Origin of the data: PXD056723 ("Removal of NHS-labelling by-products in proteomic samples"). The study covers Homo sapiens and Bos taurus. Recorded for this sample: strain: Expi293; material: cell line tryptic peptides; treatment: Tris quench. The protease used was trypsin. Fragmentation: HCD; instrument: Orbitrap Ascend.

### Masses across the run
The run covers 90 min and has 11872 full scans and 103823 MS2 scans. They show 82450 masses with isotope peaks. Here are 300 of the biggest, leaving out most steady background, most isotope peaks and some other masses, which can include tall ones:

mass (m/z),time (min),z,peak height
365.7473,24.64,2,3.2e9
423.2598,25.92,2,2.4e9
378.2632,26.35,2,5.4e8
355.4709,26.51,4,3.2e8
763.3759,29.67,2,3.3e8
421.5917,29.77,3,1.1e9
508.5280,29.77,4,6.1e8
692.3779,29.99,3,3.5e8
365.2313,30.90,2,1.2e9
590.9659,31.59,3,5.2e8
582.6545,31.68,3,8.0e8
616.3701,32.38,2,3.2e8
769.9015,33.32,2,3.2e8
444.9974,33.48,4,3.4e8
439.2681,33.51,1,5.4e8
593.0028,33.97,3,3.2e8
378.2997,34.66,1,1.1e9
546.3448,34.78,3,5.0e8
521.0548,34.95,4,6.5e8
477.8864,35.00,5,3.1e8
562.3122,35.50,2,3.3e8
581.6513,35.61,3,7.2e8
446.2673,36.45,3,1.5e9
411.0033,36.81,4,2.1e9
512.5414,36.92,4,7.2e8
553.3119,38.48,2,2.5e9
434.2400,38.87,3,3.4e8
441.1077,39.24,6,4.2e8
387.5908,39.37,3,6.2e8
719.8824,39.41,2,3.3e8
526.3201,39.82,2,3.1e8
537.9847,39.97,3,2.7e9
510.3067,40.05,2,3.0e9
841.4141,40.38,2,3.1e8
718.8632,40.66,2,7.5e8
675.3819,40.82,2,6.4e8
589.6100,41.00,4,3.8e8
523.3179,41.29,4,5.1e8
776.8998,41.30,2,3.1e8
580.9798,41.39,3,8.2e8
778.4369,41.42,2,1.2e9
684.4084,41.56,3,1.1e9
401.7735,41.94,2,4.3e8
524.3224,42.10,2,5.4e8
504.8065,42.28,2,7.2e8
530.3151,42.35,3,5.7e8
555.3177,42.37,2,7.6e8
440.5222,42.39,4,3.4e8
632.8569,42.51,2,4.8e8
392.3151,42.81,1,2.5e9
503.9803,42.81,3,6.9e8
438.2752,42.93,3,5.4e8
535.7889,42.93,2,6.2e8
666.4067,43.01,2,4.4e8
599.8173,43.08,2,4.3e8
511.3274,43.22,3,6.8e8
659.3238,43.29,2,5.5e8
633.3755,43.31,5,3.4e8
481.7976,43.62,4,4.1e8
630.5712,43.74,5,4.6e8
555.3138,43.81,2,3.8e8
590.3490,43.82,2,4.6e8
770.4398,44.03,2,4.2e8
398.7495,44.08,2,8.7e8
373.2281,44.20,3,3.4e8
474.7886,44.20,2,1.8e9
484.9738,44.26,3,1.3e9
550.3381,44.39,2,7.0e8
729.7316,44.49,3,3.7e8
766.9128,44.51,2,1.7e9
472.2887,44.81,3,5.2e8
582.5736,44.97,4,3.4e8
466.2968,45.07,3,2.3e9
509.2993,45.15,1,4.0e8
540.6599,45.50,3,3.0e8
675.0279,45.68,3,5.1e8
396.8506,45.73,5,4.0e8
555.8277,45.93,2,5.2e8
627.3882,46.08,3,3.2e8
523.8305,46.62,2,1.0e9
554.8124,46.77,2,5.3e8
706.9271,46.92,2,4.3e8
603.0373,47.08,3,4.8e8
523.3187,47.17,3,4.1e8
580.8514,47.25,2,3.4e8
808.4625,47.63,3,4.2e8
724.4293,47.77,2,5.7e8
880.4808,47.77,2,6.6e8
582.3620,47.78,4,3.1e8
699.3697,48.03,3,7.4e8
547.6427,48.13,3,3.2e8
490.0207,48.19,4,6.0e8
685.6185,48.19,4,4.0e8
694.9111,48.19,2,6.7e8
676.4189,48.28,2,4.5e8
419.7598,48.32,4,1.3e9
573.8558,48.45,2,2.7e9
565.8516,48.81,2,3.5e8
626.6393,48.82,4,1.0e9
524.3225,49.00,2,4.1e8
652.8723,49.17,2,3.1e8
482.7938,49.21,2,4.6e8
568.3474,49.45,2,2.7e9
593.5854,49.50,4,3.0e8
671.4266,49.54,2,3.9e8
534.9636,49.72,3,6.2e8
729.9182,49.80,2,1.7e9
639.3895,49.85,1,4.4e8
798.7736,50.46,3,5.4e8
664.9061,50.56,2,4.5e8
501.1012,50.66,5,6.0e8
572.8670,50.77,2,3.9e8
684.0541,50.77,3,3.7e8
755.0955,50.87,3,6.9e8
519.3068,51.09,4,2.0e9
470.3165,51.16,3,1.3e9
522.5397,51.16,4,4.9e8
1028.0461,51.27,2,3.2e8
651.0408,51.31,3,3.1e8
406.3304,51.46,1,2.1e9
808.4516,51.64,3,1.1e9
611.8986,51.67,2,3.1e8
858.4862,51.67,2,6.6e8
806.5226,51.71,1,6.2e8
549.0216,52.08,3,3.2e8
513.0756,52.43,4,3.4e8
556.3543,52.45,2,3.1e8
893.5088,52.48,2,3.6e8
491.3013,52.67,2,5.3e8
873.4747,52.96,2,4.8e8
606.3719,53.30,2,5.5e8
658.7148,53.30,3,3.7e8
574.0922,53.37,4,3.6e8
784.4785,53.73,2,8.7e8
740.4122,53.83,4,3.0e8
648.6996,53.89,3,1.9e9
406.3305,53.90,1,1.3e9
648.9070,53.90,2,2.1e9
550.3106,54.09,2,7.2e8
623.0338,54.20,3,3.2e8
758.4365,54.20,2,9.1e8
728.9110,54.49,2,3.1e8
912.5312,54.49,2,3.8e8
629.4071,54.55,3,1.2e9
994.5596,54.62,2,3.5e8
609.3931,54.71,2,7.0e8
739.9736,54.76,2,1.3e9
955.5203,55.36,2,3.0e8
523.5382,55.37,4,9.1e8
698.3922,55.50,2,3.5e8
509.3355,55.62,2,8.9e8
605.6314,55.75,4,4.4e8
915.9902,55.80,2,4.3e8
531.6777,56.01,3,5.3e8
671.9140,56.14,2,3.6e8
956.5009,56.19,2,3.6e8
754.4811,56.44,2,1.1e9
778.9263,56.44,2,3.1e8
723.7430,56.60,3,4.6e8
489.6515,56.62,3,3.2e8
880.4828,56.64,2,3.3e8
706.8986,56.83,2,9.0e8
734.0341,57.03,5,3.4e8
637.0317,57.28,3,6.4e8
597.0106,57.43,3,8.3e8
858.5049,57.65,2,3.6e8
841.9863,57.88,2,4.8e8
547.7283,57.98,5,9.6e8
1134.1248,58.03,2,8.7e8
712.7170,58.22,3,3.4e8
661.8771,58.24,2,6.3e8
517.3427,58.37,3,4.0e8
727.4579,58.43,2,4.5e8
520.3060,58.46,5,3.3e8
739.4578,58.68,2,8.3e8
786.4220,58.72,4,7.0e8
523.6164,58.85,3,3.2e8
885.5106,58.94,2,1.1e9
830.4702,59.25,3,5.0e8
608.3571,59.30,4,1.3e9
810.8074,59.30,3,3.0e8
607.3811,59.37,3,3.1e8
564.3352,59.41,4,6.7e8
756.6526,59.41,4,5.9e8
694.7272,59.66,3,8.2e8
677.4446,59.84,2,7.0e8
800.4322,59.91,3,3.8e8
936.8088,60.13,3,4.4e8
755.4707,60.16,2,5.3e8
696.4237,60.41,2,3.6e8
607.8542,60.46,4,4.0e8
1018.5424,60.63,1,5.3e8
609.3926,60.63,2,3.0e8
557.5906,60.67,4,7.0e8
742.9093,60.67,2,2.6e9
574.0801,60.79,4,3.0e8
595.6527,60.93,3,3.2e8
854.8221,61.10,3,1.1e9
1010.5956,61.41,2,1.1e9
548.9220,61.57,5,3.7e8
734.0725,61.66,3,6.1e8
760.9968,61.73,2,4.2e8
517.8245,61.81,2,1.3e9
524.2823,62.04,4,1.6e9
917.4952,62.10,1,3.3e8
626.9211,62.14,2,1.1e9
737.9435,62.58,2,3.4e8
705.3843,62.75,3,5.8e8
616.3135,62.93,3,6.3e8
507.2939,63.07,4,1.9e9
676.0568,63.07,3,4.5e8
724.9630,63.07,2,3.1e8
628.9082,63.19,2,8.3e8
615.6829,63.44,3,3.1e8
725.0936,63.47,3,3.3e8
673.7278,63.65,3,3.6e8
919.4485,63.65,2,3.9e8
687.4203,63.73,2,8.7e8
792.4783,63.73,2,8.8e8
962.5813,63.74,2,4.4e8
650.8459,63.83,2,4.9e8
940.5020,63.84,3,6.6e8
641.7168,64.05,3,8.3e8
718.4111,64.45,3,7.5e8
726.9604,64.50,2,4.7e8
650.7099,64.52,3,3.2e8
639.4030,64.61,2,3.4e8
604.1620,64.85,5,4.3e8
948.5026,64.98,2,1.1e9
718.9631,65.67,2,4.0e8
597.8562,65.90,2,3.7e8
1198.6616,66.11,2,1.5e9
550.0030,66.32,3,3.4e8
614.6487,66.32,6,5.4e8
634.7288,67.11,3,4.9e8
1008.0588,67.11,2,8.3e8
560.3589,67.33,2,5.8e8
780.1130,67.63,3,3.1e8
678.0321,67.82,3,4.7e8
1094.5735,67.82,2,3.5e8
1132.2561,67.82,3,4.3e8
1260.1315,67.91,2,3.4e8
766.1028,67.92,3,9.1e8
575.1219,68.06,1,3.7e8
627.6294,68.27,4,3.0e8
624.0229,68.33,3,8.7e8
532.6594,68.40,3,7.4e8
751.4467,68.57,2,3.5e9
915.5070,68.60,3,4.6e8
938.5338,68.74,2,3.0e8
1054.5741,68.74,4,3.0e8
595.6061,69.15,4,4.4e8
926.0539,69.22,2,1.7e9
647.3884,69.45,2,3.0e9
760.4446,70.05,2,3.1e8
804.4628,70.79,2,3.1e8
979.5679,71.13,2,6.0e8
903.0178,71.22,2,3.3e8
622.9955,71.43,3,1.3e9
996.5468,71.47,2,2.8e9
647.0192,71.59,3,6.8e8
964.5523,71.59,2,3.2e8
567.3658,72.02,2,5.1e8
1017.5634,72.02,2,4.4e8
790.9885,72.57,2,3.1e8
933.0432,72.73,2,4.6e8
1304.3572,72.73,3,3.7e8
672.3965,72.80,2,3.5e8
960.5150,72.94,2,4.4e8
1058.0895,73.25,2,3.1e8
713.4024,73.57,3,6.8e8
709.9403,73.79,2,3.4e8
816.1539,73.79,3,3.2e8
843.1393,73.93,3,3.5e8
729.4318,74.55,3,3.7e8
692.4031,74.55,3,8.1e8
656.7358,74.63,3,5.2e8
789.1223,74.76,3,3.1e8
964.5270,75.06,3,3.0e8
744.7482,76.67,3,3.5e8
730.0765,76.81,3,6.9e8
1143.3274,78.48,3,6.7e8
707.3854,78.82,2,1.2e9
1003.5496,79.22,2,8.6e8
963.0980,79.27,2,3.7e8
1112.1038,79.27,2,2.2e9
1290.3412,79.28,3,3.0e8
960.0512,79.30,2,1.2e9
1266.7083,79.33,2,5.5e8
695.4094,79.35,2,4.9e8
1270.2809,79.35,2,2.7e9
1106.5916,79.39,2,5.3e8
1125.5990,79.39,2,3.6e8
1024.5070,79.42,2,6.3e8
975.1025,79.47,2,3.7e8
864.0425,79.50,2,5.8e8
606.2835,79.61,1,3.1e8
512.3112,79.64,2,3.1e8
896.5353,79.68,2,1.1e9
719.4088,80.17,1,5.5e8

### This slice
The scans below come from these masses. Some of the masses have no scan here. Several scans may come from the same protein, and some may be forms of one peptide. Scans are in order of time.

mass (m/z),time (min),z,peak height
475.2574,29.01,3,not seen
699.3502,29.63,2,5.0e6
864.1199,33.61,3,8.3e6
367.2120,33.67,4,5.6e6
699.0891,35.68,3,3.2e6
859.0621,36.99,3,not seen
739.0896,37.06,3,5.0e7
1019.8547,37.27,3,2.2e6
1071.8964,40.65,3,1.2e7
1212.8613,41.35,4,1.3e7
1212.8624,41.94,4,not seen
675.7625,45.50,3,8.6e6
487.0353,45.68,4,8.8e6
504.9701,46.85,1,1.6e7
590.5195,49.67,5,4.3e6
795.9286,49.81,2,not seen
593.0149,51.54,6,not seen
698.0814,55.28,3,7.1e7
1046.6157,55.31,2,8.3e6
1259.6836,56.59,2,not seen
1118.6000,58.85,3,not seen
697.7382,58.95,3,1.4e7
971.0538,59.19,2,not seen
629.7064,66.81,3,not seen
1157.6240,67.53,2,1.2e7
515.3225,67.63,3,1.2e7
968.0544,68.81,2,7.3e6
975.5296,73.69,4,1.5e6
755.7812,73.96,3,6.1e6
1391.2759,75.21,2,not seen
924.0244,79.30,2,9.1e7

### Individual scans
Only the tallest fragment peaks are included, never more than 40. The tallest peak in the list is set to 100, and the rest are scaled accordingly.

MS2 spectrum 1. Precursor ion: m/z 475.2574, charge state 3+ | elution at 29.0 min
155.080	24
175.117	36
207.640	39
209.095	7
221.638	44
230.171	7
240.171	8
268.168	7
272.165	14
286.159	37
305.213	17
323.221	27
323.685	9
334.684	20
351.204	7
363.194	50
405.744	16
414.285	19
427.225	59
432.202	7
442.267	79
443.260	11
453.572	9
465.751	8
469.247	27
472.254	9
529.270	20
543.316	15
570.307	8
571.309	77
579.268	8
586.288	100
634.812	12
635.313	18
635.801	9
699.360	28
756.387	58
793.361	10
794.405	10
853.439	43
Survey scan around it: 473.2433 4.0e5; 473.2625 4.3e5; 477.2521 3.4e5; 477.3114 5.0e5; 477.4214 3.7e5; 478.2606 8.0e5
First choice: [+304.2071]-HEPGLGGPAER (0.99)
Annotated peaks: 155.080: int PG | 175.117: y1 | 221.638: b1++ | 286.159: b2++ | 305.213: intact tag | 334.684: b3++ | 363.194: b4++ | 427.225: y9++ | 442.267: b1 | 469.247: parent-H2O+++ | 529.270: y5 | 543.316: a2 | 571.309: b2 | 586.288: y6 | 756.387: y8 | 853.439: y9

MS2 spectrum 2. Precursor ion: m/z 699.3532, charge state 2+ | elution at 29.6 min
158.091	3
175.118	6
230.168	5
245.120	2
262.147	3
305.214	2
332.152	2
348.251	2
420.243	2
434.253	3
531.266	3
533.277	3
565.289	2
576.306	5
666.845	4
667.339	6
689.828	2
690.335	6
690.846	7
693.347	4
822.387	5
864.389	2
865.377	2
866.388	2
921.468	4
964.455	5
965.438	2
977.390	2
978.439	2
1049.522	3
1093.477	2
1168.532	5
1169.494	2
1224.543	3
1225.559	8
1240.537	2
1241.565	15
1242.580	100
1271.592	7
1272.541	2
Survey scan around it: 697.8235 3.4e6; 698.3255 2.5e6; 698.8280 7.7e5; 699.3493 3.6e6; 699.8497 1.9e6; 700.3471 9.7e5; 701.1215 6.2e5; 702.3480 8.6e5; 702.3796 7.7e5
First choice: [+304.2071]-EMQEVQSSR (0.90)
Annotated peaks: 158.091: y1-NH3 | 175.118: y1 | 245.120: y2-NH3 | 262.147: y2 | 305.214: intact tag | 332.152: y3-NH3 | 434.253: b1 | 565.289: b2 | 576.306: y5 | 690.335: parent-H2O++ | 690.846: parent-NH3++ | 693.347: b3 | 822.387: b4 | 921.468: b5 | 964.455: y8 | 1049.522: b6

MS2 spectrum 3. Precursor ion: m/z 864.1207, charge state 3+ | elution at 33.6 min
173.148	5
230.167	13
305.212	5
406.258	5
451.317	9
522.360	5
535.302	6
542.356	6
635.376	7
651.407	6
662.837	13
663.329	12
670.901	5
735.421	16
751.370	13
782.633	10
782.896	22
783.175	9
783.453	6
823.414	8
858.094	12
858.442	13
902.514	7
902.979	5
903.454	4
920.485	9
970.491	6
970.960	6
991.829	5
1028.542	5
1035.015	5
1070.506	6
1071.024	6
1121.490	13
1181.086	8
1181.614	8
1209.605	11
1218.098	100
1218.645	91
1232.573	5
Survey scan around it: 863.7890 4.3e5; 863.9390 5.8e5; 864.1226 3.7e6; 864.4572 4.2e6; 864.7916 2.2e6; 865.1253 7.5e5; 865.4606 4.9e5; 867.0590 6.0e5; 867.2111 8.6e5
First choice: [+304.2071]-TEESPASDEAGEK[+304.2071]EAK[+304.2071] (0.99)
Annotated peaks: 305.212: intact tag | 406.258: b1 | 451.317: y1 | 522.360: y2 | 535.302: b2 | 542.356: y4++ | 635.376: y6++ | 651.407: y3 | 670.901: y7++ | 735.421: y8++ | 751.370: b4 | 858.442: parent-NH3+++ | 920.485: y12++ | 970.491: b13++ | 1028.542: y14++ | 1035.015: b14++ | 1232.573: b9-H2O

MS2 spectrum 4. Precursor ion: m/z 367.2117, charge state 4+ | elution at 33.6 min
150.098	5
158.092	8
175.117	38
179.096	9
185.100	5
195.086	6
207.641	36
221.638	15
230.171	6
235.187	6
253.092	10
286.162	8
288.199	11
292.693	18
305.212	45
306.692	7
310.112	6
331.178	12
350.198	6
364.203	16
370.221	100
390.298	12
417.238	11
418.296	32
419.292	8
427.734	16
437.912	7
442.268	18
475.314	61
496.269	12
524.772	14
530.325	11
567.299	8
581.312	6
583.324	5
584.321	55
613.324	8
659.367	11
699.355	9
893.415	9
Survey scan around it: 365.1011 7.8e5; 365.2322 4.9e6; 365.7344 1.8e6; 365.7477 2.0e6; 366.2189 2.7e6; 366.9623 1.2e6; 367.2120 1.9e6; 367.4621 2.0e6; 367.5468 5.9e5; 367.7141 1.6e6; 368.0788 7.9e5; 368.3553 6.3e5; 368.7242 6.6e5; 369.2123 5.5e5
First choice: [+304.2071]-LGM[+15.9949]SGAVLLER (0.45)
Annotated peaks: 158.092: y1-NH3 | 175.117: y1 | 305.212: intact tag | 306.692: y5-NH3++ | 370.221: y7-H2O++ | 390.298: a1 | 417.238: y3 | 418.296: b1 | 475.314: b2 | 496.269: y9++ | 524.772: y10++ | 530.325: y4

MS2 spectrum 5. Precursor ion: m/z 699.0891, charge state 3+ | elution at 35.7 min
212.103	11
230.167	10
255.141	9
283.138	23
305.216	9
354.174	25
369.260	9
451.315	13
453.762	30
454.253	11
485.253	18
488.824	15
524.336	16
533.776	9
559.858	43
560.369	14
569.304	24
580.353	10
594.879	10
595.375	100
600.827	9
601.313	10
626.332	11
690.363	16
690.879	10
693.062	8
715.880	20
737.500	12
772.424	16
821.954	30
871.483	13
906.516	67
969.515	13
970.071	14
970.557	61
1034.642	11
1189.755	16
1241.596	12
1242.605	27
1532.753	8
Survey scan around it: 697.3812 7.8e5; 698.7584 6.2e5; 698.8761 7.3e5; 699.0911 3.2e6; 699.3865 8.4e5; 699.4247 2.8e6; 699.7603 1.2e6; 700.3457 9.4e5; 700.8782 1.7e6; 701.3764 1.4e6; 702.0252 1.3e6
First choice: [+304.2071]-K[+304.2071]PAAAAAPGTAEK[+304.2071] (0.99)
Annotated peaks: 369.260: b1++ | 451.315: y1 | 453.762: y6++ | 488.824: b4++ | 524.336: b5++ | 559.858: b6++ | 580.353: y2 | 595.375: b7++ | 737.500: b1 | 906.516: y6 | 1189.755: b7

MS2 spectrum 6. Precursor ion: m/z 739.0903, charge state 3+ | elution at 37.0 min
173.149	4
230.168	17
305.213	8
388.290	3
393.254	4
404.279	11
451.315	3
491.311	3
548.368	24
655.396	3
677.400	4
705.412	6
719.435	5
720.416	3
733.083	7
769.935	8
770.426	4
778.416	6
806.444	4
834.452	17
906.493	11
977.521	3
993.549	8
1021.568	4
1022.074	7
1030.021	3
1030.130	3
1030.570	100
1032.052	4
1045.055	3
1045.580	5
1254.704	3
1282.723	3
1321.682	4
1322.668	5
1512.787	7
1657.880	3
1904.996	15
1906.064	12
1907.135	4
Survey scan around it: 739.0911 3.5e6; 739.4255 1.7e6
First choice: [+304.2071]-VSSAEGAAK[+304.2071]EEPK[+304.2071] (0.99)
Annotated peaks: 305.213: intact tag | 404.279: b1 | 451.315: y1 | 491.311: b2 | 548.368: y2 | 655.396: y6++ | 677.400: y3 | 705.412: b9++ | 719.435: y8++ | 733.083: parent-H2O+++ | 769.935: b10++ | 778.416: b5 | 806.444: y4 | 834.452: b11++ | 906.493: b7 | 977.521: b8

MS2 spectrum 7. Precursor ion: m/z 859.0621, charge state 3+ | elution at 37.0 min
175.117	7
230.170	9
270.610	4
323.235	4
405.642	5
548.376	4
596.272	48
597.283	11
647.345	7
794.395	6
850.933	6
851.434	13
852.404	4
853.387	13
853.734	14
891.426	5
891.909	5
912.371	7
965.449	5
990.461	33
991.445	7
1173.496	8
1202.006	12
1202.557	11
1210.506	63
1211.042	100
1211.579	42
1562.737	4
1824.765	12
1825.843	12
First choice: [+304.2071]-GGGGNFGPGPGSNFRGGSDGYGSGR (0.60)
Annotated peaks: 175.117: y1 | 596.272: y6 | 647.345: b5 | 794.395: b6 | 851.434: b7 | 852.404: b16-NH3++ | 853.387: parent-NH3+++ | 912.371: y10 | 990.461: b19++

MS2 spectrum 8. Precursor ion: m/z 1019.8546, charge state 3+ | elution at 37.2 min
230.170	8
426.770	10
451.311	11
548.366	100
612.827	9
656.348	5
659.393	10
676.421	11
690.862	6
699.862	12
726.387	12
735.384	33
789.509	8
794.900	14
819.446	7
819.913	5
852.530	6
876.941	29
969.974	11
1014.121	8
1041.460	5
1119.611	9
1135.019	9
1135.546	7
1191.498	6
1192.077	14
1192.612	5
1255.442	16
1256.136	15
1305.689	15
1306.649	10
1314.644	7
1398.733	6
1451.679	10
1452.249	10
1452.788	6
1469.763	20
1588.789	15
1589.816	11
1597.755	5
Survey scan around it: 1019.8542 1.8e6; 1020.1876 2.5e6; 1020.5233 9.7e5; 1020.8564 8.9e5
First choice: [+304.2071]-K[+304.2071]DENESSAPADGEGGSELQPK[+304.2071] (0.99)
Annotated peaks: 426.770: b2++ | 451.311: y1 | 548.366: y2 | 612.827: b5++ | 656.348: b6++ | 659.393: y3-NH3 | 676.421: y3 | 690.862: b7-H2O++ | 699.862: b7++ | 726.387: b8-H2O++ | 735.384: b8++ | 789.509: y4 | 794.900: y13++ | 819.446: b10++ | 852.530: b2 | 876.941: b11++ | 969.974: b13++ | 1119.611: y8 | 1135.019: b17++ | 1305.689: y10 | 1398.733: b7 | 1469.763: b8 | 1588.789: y13

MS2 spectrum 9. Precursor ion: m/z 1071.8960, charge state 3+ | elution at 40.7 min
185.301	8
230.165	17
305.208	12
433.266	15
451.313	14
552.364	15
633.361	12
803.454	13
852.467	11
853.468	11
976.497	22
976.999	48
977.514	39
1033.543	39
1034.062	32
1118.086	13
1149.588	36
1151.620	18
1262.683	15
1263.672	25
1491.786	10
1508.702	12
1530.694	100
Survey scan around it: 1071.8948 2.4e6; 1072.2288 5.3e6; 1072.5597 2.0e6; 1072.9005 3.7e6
First choice: [+304.2071]-QAEVANQETK[+304.2071]EDLPAENGETK[+304.2071] (0.90)
Annotated peaks: 433.266: b1 | 451.313: y1 | 552.364: y2 | 633.361: b3 | 803.454: b5 | 852.467: y5 | 853.468: y5 isotope | 976.497: b12++ | 976.999: b12++ isotope | 1149.588: y8 | 1262.683: y9

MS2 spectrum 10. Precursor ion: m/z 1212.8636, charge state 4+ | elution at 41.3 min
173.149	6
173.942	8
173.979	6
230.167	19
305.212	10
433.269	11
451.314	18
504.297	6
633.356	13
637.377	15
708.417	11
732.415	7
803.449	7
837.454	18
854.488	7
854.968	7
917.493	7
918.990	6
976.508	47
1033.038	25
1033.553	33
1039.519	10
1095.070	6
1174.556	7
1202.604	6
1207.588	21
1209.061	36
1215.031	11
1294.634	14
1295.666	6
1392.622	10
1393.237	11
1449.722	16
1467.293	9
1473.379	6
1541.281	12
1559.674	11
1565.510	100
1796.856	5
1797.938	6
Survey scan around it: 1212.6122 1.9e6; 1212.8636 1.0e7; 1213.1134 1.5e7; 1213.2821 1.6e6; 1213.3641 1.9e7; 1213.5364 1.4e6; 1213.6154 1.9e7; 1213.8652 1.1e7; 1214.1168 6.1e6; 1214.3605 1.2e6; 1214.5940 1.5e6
Against scan 9, the neutral mass is about 1634.76 Da heavier. The peaks in common include scan 9's b1, b3, b5, b12++ and y1.
First choice: [+304.2071]-QAEVANQETK[+304.2071]EDLPAENGETK[+304.2071]TEESPASDEAGEK[+304.2071] (0.90)
Annotated peaks: 305.212: intact tag | 433.269: b1 | 451.314: y1 | 504.297: b2 | 633.356: b3 | 637.377: y3 | 708.417: y4 | 732.415: b4 | 803.449: b5 | 837.454: y5 | 917.493: b6 | 918.990: b11++ | 976.508: b12++ | 1033.038: b13++ | 1039.519: y7 | 1207.588: y9 | 1294.634: y10

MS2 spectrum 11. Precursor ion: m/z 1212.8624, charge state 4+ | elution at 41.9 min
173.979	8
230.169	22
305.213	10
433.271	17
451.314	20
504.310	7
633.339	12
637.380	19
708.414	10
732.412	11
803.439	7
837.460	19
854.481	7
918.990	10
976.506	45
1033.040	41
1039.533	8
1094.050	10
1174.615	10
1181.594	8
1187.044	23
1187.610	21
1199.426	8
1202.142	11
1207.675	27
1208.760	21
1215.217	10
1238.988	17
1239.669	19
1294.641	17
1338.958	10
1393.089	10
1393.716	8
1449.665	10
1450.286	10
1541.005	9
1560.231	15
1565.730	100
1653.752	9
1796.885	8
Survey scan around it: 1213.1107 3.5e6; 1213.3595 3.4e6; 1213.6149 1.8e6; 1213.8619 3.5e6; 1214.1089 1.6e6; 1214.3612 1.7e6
The same precursor as scan 10. Shared peaks include scan 10's b12++, b13++, y1, y3, y4, y5, y7 and y10.
First choice: [+304.2071]-QAEVANQETK[+304.2071]EDLPAENGETK[+304.2071]TEESPASDEAGEK[+304.2071] (0.90)
Annotated peaks: 305.213: intact tag | 433.271: b1 | 451.314: y1 | 504.310: b2 | 633.339: b3 | 637.380: y3 | 708.414: y4 | 732.412: b4 | 803.439: b5 | 837.460: y5 | 854.481: b10++ | 918.990: b11++ | 976.506: b12++ | 1033.040: b13++ | 1039.533: y7 | 1094.050: y15++ | 1174.615: b8 | 1181.594: b16++ | 1294.641: y10 | 1653.752: y13

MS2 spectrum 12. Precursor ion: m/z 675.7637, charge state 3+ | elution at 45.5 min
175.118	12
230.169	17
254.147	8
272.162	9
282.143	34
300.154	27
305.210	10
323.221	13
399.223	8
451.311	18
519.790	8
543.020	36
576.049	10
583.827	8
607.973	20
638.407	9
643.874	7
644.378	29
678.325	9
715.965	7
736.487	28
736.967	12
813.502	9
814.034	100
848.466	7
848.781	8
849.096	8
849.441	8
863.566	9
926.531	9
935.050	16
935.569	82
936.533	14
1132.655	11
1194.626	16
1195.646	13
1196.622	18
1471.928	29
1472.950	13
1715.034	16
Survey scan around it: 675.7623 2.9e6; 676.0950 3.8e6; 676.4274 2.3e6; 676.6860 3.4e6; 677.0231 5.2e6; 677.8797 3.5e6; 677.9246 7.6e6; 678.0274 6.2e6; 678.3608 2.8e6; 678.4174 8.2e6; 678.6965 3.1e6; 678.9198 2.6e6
First choice: [+42.0106]-ASVVPVK[+304.2071]DK[+304.2071]K[+304.2071] (0.90)
Annotated peaks: 272.162: a3 | 282.143: b3-H2O | 300.154: b3 | 305.210: intact tag | 399.223: b4 | 451.311: y1 | 576.049: y7+++ | 715.965: y4++ | 814.034: y6++ | 863.566: y7++

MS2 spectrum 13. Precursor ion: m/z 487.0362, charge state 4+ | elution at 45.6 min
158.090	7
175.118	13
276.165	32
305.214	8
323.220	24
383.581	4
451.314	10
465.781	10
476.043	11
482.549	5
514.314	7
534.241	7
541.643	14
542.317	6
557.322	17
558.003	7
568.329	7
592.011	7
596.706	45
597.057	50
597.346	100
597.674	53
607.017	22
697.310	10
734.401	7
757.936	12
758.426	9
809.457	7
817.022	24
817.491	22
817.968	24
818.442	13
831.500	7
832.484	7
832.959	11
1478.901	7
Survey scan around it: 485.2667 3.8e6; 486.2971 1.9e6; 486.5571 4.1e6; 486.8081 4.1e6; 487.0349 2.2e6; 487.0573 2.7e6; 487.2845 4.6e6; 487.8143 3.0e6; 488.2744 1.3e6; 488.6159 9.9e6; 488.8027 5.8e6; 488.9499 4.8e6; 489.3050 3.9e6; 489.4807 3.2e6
First choice: no reliable match

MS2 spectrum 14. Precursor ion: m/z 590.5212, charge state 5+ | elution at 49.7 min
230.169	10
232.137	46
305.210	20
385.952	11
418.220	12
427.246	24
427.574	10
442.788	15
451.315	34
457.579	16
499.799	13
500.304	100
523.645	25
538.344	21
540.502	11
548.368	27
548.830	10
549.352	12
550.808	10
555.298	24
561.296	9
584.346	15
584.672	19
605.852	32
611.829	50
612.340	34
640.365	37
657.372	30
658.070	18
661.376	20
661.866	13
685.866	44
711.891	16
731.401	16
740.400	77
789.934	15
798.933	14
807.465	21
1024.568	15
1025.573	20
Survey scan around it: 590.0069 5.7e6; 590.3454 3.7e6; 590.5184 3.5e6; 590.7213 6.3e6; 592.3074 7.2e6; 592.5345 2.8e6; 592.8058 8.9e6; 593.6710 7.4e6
First choice: [+304.2071]-FK[+304.2071]DPNC[+57.0215]VGTVLASRPHTLDGR (0.99)
Annotated peaks: 232.137: y2 | 305.210: intact tag | 442.788: b2++ | 500.304: b3++ | 548.830: b4++ | 555.298: y10++ | 561.296: y5 | 605.852: b5++ | 611.829: y11++ | 661.376: y12++ | 685.866: b6++ | 711.891: y13++ | 731.401: y14-H2O++ | 740.400: y14++ | 789.934: y15++

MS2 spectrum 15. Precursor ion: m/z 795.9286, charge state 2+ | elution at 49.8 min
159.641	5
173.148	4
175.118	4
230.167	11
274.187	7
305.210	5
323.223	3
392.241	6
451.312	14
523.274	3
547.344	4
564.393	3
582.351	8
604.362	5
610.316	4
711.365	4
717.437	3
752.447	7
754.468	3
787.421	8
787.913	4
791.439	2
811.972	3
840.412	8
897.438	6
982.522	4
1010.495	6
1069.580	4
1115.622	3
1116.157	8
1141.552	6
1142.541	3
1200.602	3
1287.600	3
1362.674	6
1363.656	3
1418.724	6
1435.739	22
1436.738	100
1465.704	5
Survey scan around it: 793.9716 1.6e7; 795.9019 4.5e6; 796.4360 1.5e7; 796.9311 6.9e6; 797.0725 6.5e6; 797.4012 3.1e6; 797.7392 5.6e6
First choice: [+304.2071]-IEGIQNM[+15.9949]PNVR (0.60)
Annotated peaks: 175.118: y1 | 274.187: y2 | 547.344: b2 | 604.362: b3 | 717.437: b4 | 787.421: parent-NH3++
Likely co-fragmented peptide: [+304.2071]-SMSTEGLMK[+304.2071], 2+, precursor 796.43. Ions: 610.316: b3 | 711.365: b4 | 840.412: b5 | 1069.580: y7 | 1141.552: b8

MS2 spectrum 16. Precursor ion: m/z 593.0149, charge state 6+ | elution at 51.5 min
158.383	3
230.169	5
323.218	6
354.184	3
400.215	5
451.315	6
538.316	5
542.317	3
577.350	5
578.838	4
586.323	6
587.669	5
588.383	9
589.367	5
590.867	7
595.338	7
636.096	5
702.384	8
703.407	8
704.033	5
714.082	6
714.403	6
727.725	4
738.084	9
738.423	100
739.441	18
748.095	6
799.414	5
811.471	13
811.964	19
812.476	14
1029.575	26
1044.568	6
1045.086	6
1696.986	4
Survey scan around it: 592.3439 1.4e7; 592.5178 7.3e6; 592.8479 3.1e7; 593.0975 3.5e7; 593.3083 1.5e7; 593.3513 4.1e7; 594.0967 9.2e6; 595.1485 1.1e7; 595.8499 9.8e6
First choice: unassigned

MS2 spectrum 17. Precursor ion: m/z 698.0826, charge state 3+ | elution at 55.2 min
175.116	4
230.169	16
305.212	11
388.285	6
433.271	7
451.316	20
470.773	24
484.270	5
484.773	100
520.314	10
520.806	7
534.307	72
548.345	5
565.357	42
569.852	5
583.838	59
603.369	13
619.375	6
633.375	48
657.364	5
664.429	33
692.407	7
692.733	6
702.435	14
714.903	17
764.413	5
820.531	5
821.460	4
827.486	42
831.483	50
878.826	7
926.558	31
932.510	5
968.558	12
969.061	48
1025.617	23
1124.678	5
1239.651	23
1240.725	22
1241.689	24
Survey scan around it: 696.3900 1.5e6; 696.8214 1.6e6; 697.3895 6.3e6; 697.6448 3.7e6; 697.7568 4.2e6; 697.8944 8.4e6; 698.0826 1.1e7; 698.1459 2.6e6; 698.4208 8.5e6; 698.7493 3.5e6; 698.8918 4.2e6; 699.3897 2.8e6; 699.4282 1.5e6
First choice: [+304.2071]-QIGVEHVVVYVNK[+304.2071] (0.99)
Annotated peaks: 305.212: intact tag | 433.271: b1 | 451.316: y1 | 484.773: b6++ | 534.307: b7++ | 548.345: y2-NH3 | 565.357: y2 | 583.838: b8++ | 603.369: b3 | 633.375: b9++ | 664.429: y3 | 692.407: parent-NH3+++ | 702.435: b4 | 714.903: b10++ | 821.460: b12++ | 827.486: y4 | 831.483: b5 | 926.558: y5 | 968.558: b6 | 1025.617: y6 | 1124.678: y7

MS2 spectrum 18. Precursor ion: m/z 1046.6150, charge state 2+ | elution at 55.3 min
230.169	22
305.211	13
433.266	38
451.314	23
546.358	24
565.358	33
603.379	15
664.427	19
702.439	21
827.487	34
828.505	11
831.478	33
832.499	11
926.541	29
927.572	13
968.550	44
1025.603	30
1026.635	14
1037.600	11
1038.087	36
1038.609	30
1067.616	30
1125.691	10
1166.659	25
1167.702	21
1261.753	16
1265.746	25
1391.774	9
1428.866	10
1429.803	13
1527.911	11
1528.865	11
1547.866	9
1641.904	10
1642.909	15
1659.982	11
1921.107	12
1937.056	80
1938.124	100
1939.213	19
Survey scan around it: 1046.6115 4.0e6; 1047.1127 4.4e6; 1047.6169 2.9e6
Same neutral mass as scan 17, in a different charge state and at about the same time. The peaks in common include scan 17's b4, b5, b6, y1, y2, y3, y4 and y5.
First choice: [+304.2071]-QIGVEHVVVYVNK[+304.2071] (0.99)
Annotated peaks: 305.211: intact tag | 433.266: b1 | 451.314: y1 | 546.358: b2 | 565.358: y2 | 603.379: b3 | 664.427: y3 | 702.439: b4 | 827.487: y4 | 831.478: b5 | 926.541: y5 | 968.550: b6 | 1037.600: parent-H2O++ | 1038.087: parent-NH3++ | 1067.616: b7 | 1166.659: b8 | 1261.753: y8 | 1265.746: b9 | 1527.911: b11 | 1528.865: y11-H2O | 1641.904: b12 | 1642.909: y12-NH3 | 1659.982: y12

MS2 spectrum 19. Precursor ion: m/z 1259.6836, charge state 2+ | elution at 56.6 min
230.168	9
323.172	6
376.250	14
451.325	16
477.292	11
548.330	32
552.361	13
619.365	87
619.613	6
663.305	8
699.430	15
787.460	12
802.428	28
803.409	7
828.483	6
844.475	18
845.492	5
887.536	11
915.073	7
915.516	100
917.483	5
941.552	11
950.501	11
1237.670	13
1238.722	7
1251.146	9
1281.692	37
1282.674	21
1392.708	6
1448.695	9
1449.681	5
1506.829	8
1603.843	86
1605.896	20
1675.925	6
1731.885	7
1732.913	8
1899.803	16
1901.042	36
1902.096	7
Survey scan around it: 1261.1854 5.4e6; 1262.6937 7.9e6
First choice: [+304.2071]-ATAAPAGAPPQPQDLEFTK[+304.2071] (0.99)
Annotated peaks: 376.250: b1 | 451.325: y1 | 477.292: b2 | 548.330: b3 | 552.361: y2 | 619.365: b4 | 663.305: int PPQPQD | 699.430: y3 | 787.460: b6 | 802.428: y11++ | 828.483: y4 | 844.475: b7 | 915.516: b8 | 941.552: y5 | 950.501: y15++ | 1237.670: b11 | 1251.146: parent-NH3++ | 1281.692: y8 | 1392.708: y9-NH3 | 1603.843: y11 | 1731.885: y13

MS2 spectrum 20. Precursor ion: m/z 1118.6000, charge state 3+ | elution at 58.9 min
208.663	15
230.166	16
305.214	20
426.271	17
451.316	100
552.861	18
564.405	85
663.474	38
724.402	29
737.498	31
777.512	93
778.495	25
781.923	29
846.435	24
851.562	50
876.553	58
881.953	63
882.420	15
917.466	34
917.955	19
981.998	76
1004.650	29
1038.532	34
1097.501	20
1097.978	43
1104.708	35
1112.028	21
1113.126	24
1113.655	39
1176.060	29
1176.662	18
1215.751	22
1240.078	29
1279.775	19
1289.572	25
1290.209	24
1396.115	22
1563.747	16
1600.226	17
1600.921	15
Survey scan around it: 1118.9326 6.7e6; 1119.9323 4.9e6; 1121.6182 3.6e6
First choice: none found

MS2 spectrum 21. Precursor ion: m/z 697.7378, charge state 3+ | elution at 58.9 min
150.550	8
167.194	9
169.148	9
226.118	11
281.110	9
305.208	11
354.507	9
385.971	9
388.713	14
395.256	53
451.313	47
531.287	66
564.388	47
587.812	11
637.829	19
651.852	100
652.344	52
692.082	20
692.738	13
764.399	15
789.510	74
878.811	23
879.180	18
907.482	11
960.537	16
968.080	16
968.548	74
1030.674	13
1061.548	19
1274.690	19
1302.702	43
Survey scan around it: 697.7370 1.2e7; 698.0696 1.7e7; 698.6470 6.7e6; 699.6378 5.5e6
First choice: [+304.2071]-RWEVADLQPQLK[+304.2071] (0.60)
Annotated peaks: 226.118: int QP | 388.713: b3++ | 395.256: y4++ | 451.313: y1 | 531.287: b6++ | 651.852: b8++ | 692.082: parent-NH3+++ | 764.399: b10++ | 789.510: y4 | 1030.674: y6 | 1061.548: b6 | 1302.702: b8

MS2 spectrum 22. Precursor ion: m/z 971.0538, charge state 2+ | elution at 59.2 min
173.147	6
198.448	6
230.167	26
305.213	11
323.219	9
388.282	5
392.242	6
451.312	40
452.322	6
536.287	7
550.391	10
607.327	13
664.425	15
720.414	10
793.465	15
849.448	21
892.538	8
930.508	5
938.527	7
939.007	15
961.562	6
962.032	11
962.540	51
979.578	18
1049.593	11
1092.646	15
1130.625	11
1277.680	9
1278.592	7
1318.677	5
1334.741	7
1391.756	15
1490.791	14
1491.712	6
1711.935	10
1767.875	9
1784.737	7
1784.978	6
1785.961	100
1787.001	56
First choice: [+304.2071]-SGSALELSVENVK[+304.2071] (0.99)
Annotated peaks: 305.213: intact tag | 392.242: b1 | 451.312: y1 | 536.287: b3 | 550.391: y2 | 607.327: b4 | 664.425: y3 | 720.414: b5 | 793.465: y4 | 849.448: b6 | 892.538: y5 | 961.562: y6-H2O | 962.032: parent-H2O++ | 962.540: b7 | 979.578: y6 | 1092.646: y7 | 1130.625: b9-H2O | 1277.680: b10 | 1490.791: b12

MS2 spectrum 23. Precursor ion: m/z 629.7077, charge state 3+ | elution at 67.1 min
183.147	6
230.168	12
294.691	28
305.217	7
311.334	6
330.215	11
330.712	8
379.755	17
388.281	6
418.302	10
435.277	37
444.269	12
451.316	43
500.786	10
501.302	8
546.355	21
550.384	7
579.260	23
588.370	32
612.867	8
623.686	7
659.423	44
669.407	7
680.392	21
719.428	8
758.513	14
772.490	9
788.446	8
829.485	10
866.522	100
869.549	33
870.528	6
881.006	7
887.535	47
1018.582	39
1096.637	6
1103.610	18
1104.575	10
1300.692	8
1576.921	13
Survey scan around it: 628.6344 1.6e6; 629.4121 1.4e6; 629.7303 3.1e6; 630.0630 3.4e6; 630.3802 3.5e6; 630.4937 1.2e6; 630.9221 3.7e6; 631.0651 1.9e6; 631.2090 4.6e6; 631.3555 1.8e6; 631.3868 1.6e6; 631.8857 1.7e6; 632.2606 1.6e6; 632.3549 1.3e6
First choice: [+304.2071]-LQIVEMPLAHK[+304.2071] (0.99)
Annotated peaks: 294.691: y2++ | 330.215: y3++ | 418.302: b1 | 435.277: y5++ | 451.316: y1 | 546.355: b2 | 588.370: y2 | 659.423: y3 | 758.513: b4 | 772.490: y4 | 869.549: y5 | 870.528: b5-NH3 | 887.535: b5 | 1018.582: b6

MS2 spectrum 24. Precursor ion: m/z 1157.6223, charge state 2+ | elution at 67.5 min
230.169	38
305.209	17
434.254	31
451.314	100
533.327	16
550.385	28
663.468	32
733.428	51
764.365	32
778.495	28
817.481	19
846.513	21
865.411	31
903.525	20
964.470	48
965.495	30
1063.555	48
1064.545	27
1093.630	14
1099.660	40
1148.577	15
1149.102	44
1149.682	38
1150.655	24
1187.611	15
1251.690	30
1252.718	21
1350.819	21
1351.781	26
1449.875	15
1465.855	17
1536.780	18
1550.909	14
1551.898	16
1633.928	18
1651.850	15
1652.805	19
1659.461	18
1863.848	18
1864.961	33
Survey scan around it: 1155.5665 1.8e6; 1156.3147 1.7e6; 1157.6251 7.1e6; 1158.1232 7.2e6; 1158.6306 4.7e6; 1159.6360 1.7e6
First choice: [+304.2071]-ENSETVVTGSLDDLVK[+304.2071] (0.99)
Annotated peaks: 305.209: intact tag | 434.254: b1 | 451.314: y1 | 550.385: y2 | 663.468: y3 | 764.365: b4 | 778.495: y4 | 865.411: b5 | 964.470: b6 | 1063.555: b7 | 1093.630: y7 | 1149.102: parent-NH3++ | 1150.655: y8 | 1251.690: y9 | 1449.875: y11 | 1536.780: b12 | 1550.909: y12

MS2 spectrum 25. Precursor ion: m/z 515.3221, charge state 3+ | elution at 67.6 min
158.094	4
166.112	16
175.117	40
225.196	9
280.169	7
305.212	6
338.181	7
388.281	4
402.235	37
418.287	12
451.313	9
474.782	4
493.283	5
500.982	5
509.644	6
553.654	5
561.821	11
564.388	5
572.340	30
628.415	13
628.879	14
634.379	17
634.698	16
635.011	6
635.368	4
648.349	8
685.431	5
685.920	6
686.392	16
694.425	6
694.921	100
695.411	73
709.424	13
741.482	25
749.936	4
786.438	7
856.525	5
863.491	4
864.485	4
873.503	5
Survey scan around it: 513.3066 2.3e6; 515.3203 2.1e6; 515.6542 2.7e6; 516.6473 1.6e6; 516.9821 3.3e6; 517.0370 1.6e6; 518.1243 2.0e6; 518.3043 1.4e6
First choice: [+304.2071]-LRNDLLNIIR (0.99)
Annotated peaks: 158.094: y1-NH3 | 175.117: y1 | 305.212: intact tag | 402.235: b4++ | 509.644: parent-NH3+++ | 572.340: b7++ | 628.415: y5 | 628.879: b8++ | 685.431: b9++ | 741.482: y6 | 786.438: b4-NH3 | 856.525: y7

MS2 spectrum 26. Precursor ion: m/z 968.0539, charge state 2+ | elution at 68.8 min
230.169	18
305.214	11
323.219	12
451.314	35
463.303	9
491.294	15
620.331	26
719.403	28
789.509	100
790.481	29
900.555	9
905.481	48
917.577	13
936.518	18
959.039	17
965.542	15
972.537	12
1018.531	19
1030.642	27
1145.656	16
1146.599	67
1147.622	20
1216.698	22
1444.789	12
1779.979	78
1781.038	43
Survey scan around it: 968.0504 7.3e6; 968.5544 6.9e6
First choice: [+304.2071]-WEVADLQPQLK[+304.2071] (0.99)
Annotated peaks: 305.214: intact tag | 451.314: y1 | 463.303: a1 | 491.294: b1 | 620.331: b2 | 719.403: b3 | 789.509: y4 | 900.555: y5-NH3 | 905.481: b5 | 917.577: y5 | 959.039: parent-H2O++ | 1018.531: b6 | 1030.642: y6 | 1145.656: y7 | 1146.599: b7 | 1216.698: y8

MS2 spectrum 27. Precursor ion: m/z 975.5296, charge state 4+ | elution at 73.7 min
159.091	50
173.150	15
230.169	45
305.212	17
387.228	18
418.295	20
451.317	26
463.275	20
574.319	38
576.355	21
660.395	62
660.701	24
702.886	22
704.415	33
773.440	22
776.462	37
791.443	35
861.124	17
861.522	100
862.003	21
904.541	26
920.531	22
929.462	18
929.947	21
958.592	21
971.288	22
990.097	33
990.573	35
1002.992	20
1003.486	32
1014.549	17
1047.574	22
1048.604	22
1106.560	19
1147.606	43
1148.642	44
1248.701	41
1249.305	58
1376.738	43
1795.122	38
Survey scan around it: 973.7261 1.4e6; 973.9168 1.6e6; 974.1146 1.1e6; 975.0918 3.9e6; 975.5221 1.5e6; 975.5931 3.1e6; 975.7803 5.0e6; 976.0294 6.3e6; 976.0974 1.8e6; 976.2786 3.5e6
First choice: [+304.2071]-SALQSINEWAAQTTDGK[+304.2071]LPEVTK[+304.2071]DVER (0.90)
Annotated peaks: 159.091: immonium W | 305.212: intact tag | 463.275: b2 | 576.355: b3 | 660.395: y12+++ | 704.415: b4 | 773.440: b5-H2O | 791.443: b5 | 904.541: b6 | 971.288: parent-NH3++++ | 990.097: y12++ | 1047.574: y13++ | 1147.606: b8 | 1148.642: y15++ | 1376.738: y19++

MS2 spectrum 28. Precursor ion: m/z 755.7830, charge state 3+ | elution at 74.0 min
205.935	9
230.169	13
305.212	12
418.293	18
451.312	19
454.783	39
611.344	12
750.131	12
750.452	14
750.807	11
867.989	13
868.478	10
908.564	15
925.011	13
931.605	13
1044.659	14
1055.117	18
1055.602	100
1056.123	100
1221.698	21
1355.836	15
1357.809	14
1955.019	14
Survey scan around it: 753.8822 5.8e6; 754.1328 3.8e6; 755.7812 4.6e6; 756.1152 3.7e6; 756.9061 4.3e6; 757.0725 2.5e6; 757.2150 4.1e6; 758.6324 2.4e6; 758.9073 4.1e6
First choice: [+304.2071]-LLTGELLPTDGMIRK[+304.2071] (0.90)
Annotated peaks: 305.212: intact tag | 418.293: b1 | 451.312: y1 | 454.783: y5++ | 611.344: y8++ | 867.989: y13++ | 908.564: y5 | 1044.659: b7 | 1221.698: y8 | 1357.809: b10

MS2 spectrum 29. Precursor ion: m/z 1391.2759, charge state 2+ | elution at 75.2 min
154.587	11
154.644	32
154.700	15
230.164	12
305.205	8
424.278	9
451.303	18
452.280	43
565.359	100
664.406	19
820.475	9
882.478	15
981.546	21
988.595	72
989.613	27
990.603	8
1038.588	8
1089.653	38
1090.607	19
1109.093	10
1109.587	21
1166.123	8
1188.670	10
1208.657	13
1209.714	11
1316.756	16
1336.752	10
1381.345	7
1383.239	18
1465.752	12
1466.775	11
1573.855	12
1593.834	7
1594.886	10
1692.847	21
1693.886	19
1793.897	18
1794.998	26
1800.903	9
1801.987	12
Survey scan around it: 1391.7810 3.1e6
First choice: [+304.2071]-FLPGYVGGIQEGAVTPAGVVNK[+304.2071] (0.90)
Annotated peaks: 424.278: a1 | 452.280: b1 | 565.359: b2 | 882.478: b5 | 981.546: b6 | 988.595: y7 | 1038.588: b7 | 1089.653: y8 | 1109.093: y20++ | 1109.587: y20++ isotope | 1316.756: y11 | 1336.752: b10 | 1465.752: b11 | 1573.855: y13 | 1593.834: b13

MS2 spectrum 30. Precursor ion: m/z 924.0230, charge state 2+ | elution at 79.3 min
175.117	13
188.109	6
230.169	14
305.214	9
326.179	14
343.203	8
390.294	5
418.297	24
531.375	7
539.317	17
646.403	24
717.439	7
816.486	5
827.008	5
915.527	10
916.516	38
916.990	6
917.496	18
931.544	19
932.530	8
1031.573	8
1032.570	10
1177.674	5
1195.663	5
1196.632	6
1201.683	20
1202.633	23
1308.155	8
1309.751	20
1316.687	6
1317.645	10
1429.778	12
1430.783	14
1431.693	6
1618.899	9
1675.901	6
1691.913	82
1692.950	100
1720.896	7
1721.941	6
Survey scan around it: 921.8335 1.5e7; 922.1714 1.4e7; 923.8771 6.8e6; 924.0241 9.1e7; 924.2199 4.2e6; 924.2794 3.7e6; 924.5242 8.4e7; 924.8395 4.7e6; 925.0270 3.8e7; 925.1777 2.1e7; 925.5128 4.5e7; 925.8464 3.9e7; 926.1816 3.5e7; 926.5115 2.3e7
First choice: [+304.2071]-LLDAVDTYIPVPAR (0.99)
Annotated peaks: 175.117: y1 | 305.214: intact tag | 326.179: y3-NH3 | 343.203: y3 | 390.294: a1 | 418.297: b1 | 531.375: b2 | 539.317: y5 | 646.403: b3 | 717.439: b4 | 915.527: parent-NH3++ | 916.516: y8 | 931.544: b6 | 1032.570: b7 | 1195.663: b8 | 1316.687: y12 | 1429.778: y13 | 1430.783: y13 isotope

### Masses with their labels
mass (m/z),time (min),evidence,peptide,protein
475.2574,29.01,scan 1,[+304.2071]-HEPGLGGPAER,TERF2
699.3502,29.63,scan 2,[+304.2071]-EMQEVQSSR,HNRNPA2B1
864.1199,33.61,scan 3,[+304.2071]-TEESPASDEAGEK[+304.2071]EAK[+304.2071],HMGN1
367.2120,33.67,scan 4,[+304.2071]-LGM[+15.9949]SGAVLLER (only a guess),"SARDH, if the peptide is right"
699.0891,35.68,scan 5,[+304.2071]-K[+304.2071]PAAAAAPGTAEK[+304.2071],SERPINH1
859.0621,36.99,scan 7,[+304.2071]-GGGGNFGPGPGSNFRGGSDGYGSGR (uncertain),"HNRNPA2B1, if the peptide is right"
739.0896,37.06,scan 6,[+304.2071]-VSSAEGAAK[+304.2071]EEPK[+304.2071],HMGN1
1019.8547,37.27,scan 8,[+304.2071]-K[+304.2071]DENESSAPADGEGGSELQPK[+304.2071],TERF2
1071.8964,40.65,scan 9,[+304.2071]-QAEVANQETK[+304.2071]EDLPAENGETK[+304.2071],HMGN1
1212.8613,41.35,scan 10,[+304.2071]-QAEVANQETK[+304.2071]EDLPAENGETK[+304.2071]TEESPASDEAGEK[+304.2071],HMGN1
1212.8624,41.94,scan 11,[+304.2071]-QAEVANQETK[+304.2071]EDLPAENGETK[+304.2071]TEESPASDEAGEK[+304.2071],HMGN1
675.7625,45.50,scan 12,[+42.0106]-ASVVPVK[+304.2071]DK[+304.2071]K[+304.2071],ATP5MF
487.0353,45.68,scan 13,not assigned,-
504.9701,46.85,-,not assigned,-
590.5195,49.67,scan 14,[+304.2071]-FK[+304.2071]DPNC[+57.0215]VGTVLASRPHTLDGR,DAZAP1
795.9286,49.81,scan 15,[+304.2071]-IEGIQNM[+15.9949]PNVR (uncertain),"SARDH, if the peptide is right"
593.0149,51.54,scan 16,not assigned,-
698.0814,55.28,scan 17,[+304.2071]-QIGVEHVVVYVNK[+304.2071],TUFM
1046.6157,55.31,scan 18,[+304.2071]-QIGVEHVVVYVNK[+304.2071],TUFM
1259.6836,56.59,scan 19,[+304.2071]-ATAAPAGAPPQPQDLEFTK[+304.2071],UQCRC2
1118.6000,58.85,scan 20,not assigned,-
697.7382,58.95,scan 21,[+304.2071]-RWEVADLQPQLK[+304.2071] (uncertain),"UQCRC2, if the peptide is right"
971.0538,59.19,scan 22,[+304.2071]-SGSALELSVENVK[+304.2071],PPM1B
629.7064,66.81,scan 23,[+304.2071]-LQIVEMPLAHK[+304.2071],SERPINH1
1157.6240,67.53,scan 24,[+304.2071]-ENSETVVTGSLDDLVK[+304.2071],SKIC8
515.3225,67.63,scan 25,[+304.2071]-LRNDLLNIIR,TERF2
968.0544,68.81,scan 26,[+304.2071]-WEVADLQPQLK[+304.2071],UQCRC2
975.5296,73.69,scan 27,[+304.2071]-SALQSINEWAAQTTDGK[+304.2071]LPEVTK[+304.2071]DVER,SERPINH1
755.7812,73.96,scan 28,[+304.2071]-LLTGELLPTDGMIRK[+304.2071],ABCF2
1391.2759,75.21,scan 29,[+304.2071]-FLPGYVGGIQEGAVTPAGVVNK[+304.2071],DHCR7
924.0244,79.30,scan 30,[+304.2071]-LLDAVDTYIPVPAR,TUFM

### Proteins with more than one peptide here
- Scans 1, 8 and 25: 3 peptides of Telomeric repeat-binding factor 2 (TERF2, Q15554). These scans cover residues 73-83, 233-242 and 375-395 of its 542 residues.
- Scans 3, 6, 9, 10 and 11: 4 peptides of Non-histone chromosomal protein HMG-14 (HMGN1, P05114). These scans cover residues 6-18 and 62-98 of its 100 residues.
- Scans 5, 23 and 27: 3 peptides of Serpin H1 (SERPINH1, P50454). These scans cover residues 23-35, 168-194 and 253-263 of its 418 residues.
- Scans 17, 18 and 30: 2 peptides of Elongation factor Tu, mitochondrial (TUFM, P49411). These scans cover residues 173-185 and 242-255 of its 455 residues.
- Scans 19 and 26: 2 peptides of Cytochrome b-c1 complex subunit 2, mitochondrial (UQCRC2, P22695). These scans cover residues 24-42 and 149-159 of its 453 residues. Scan 21 may belong here too.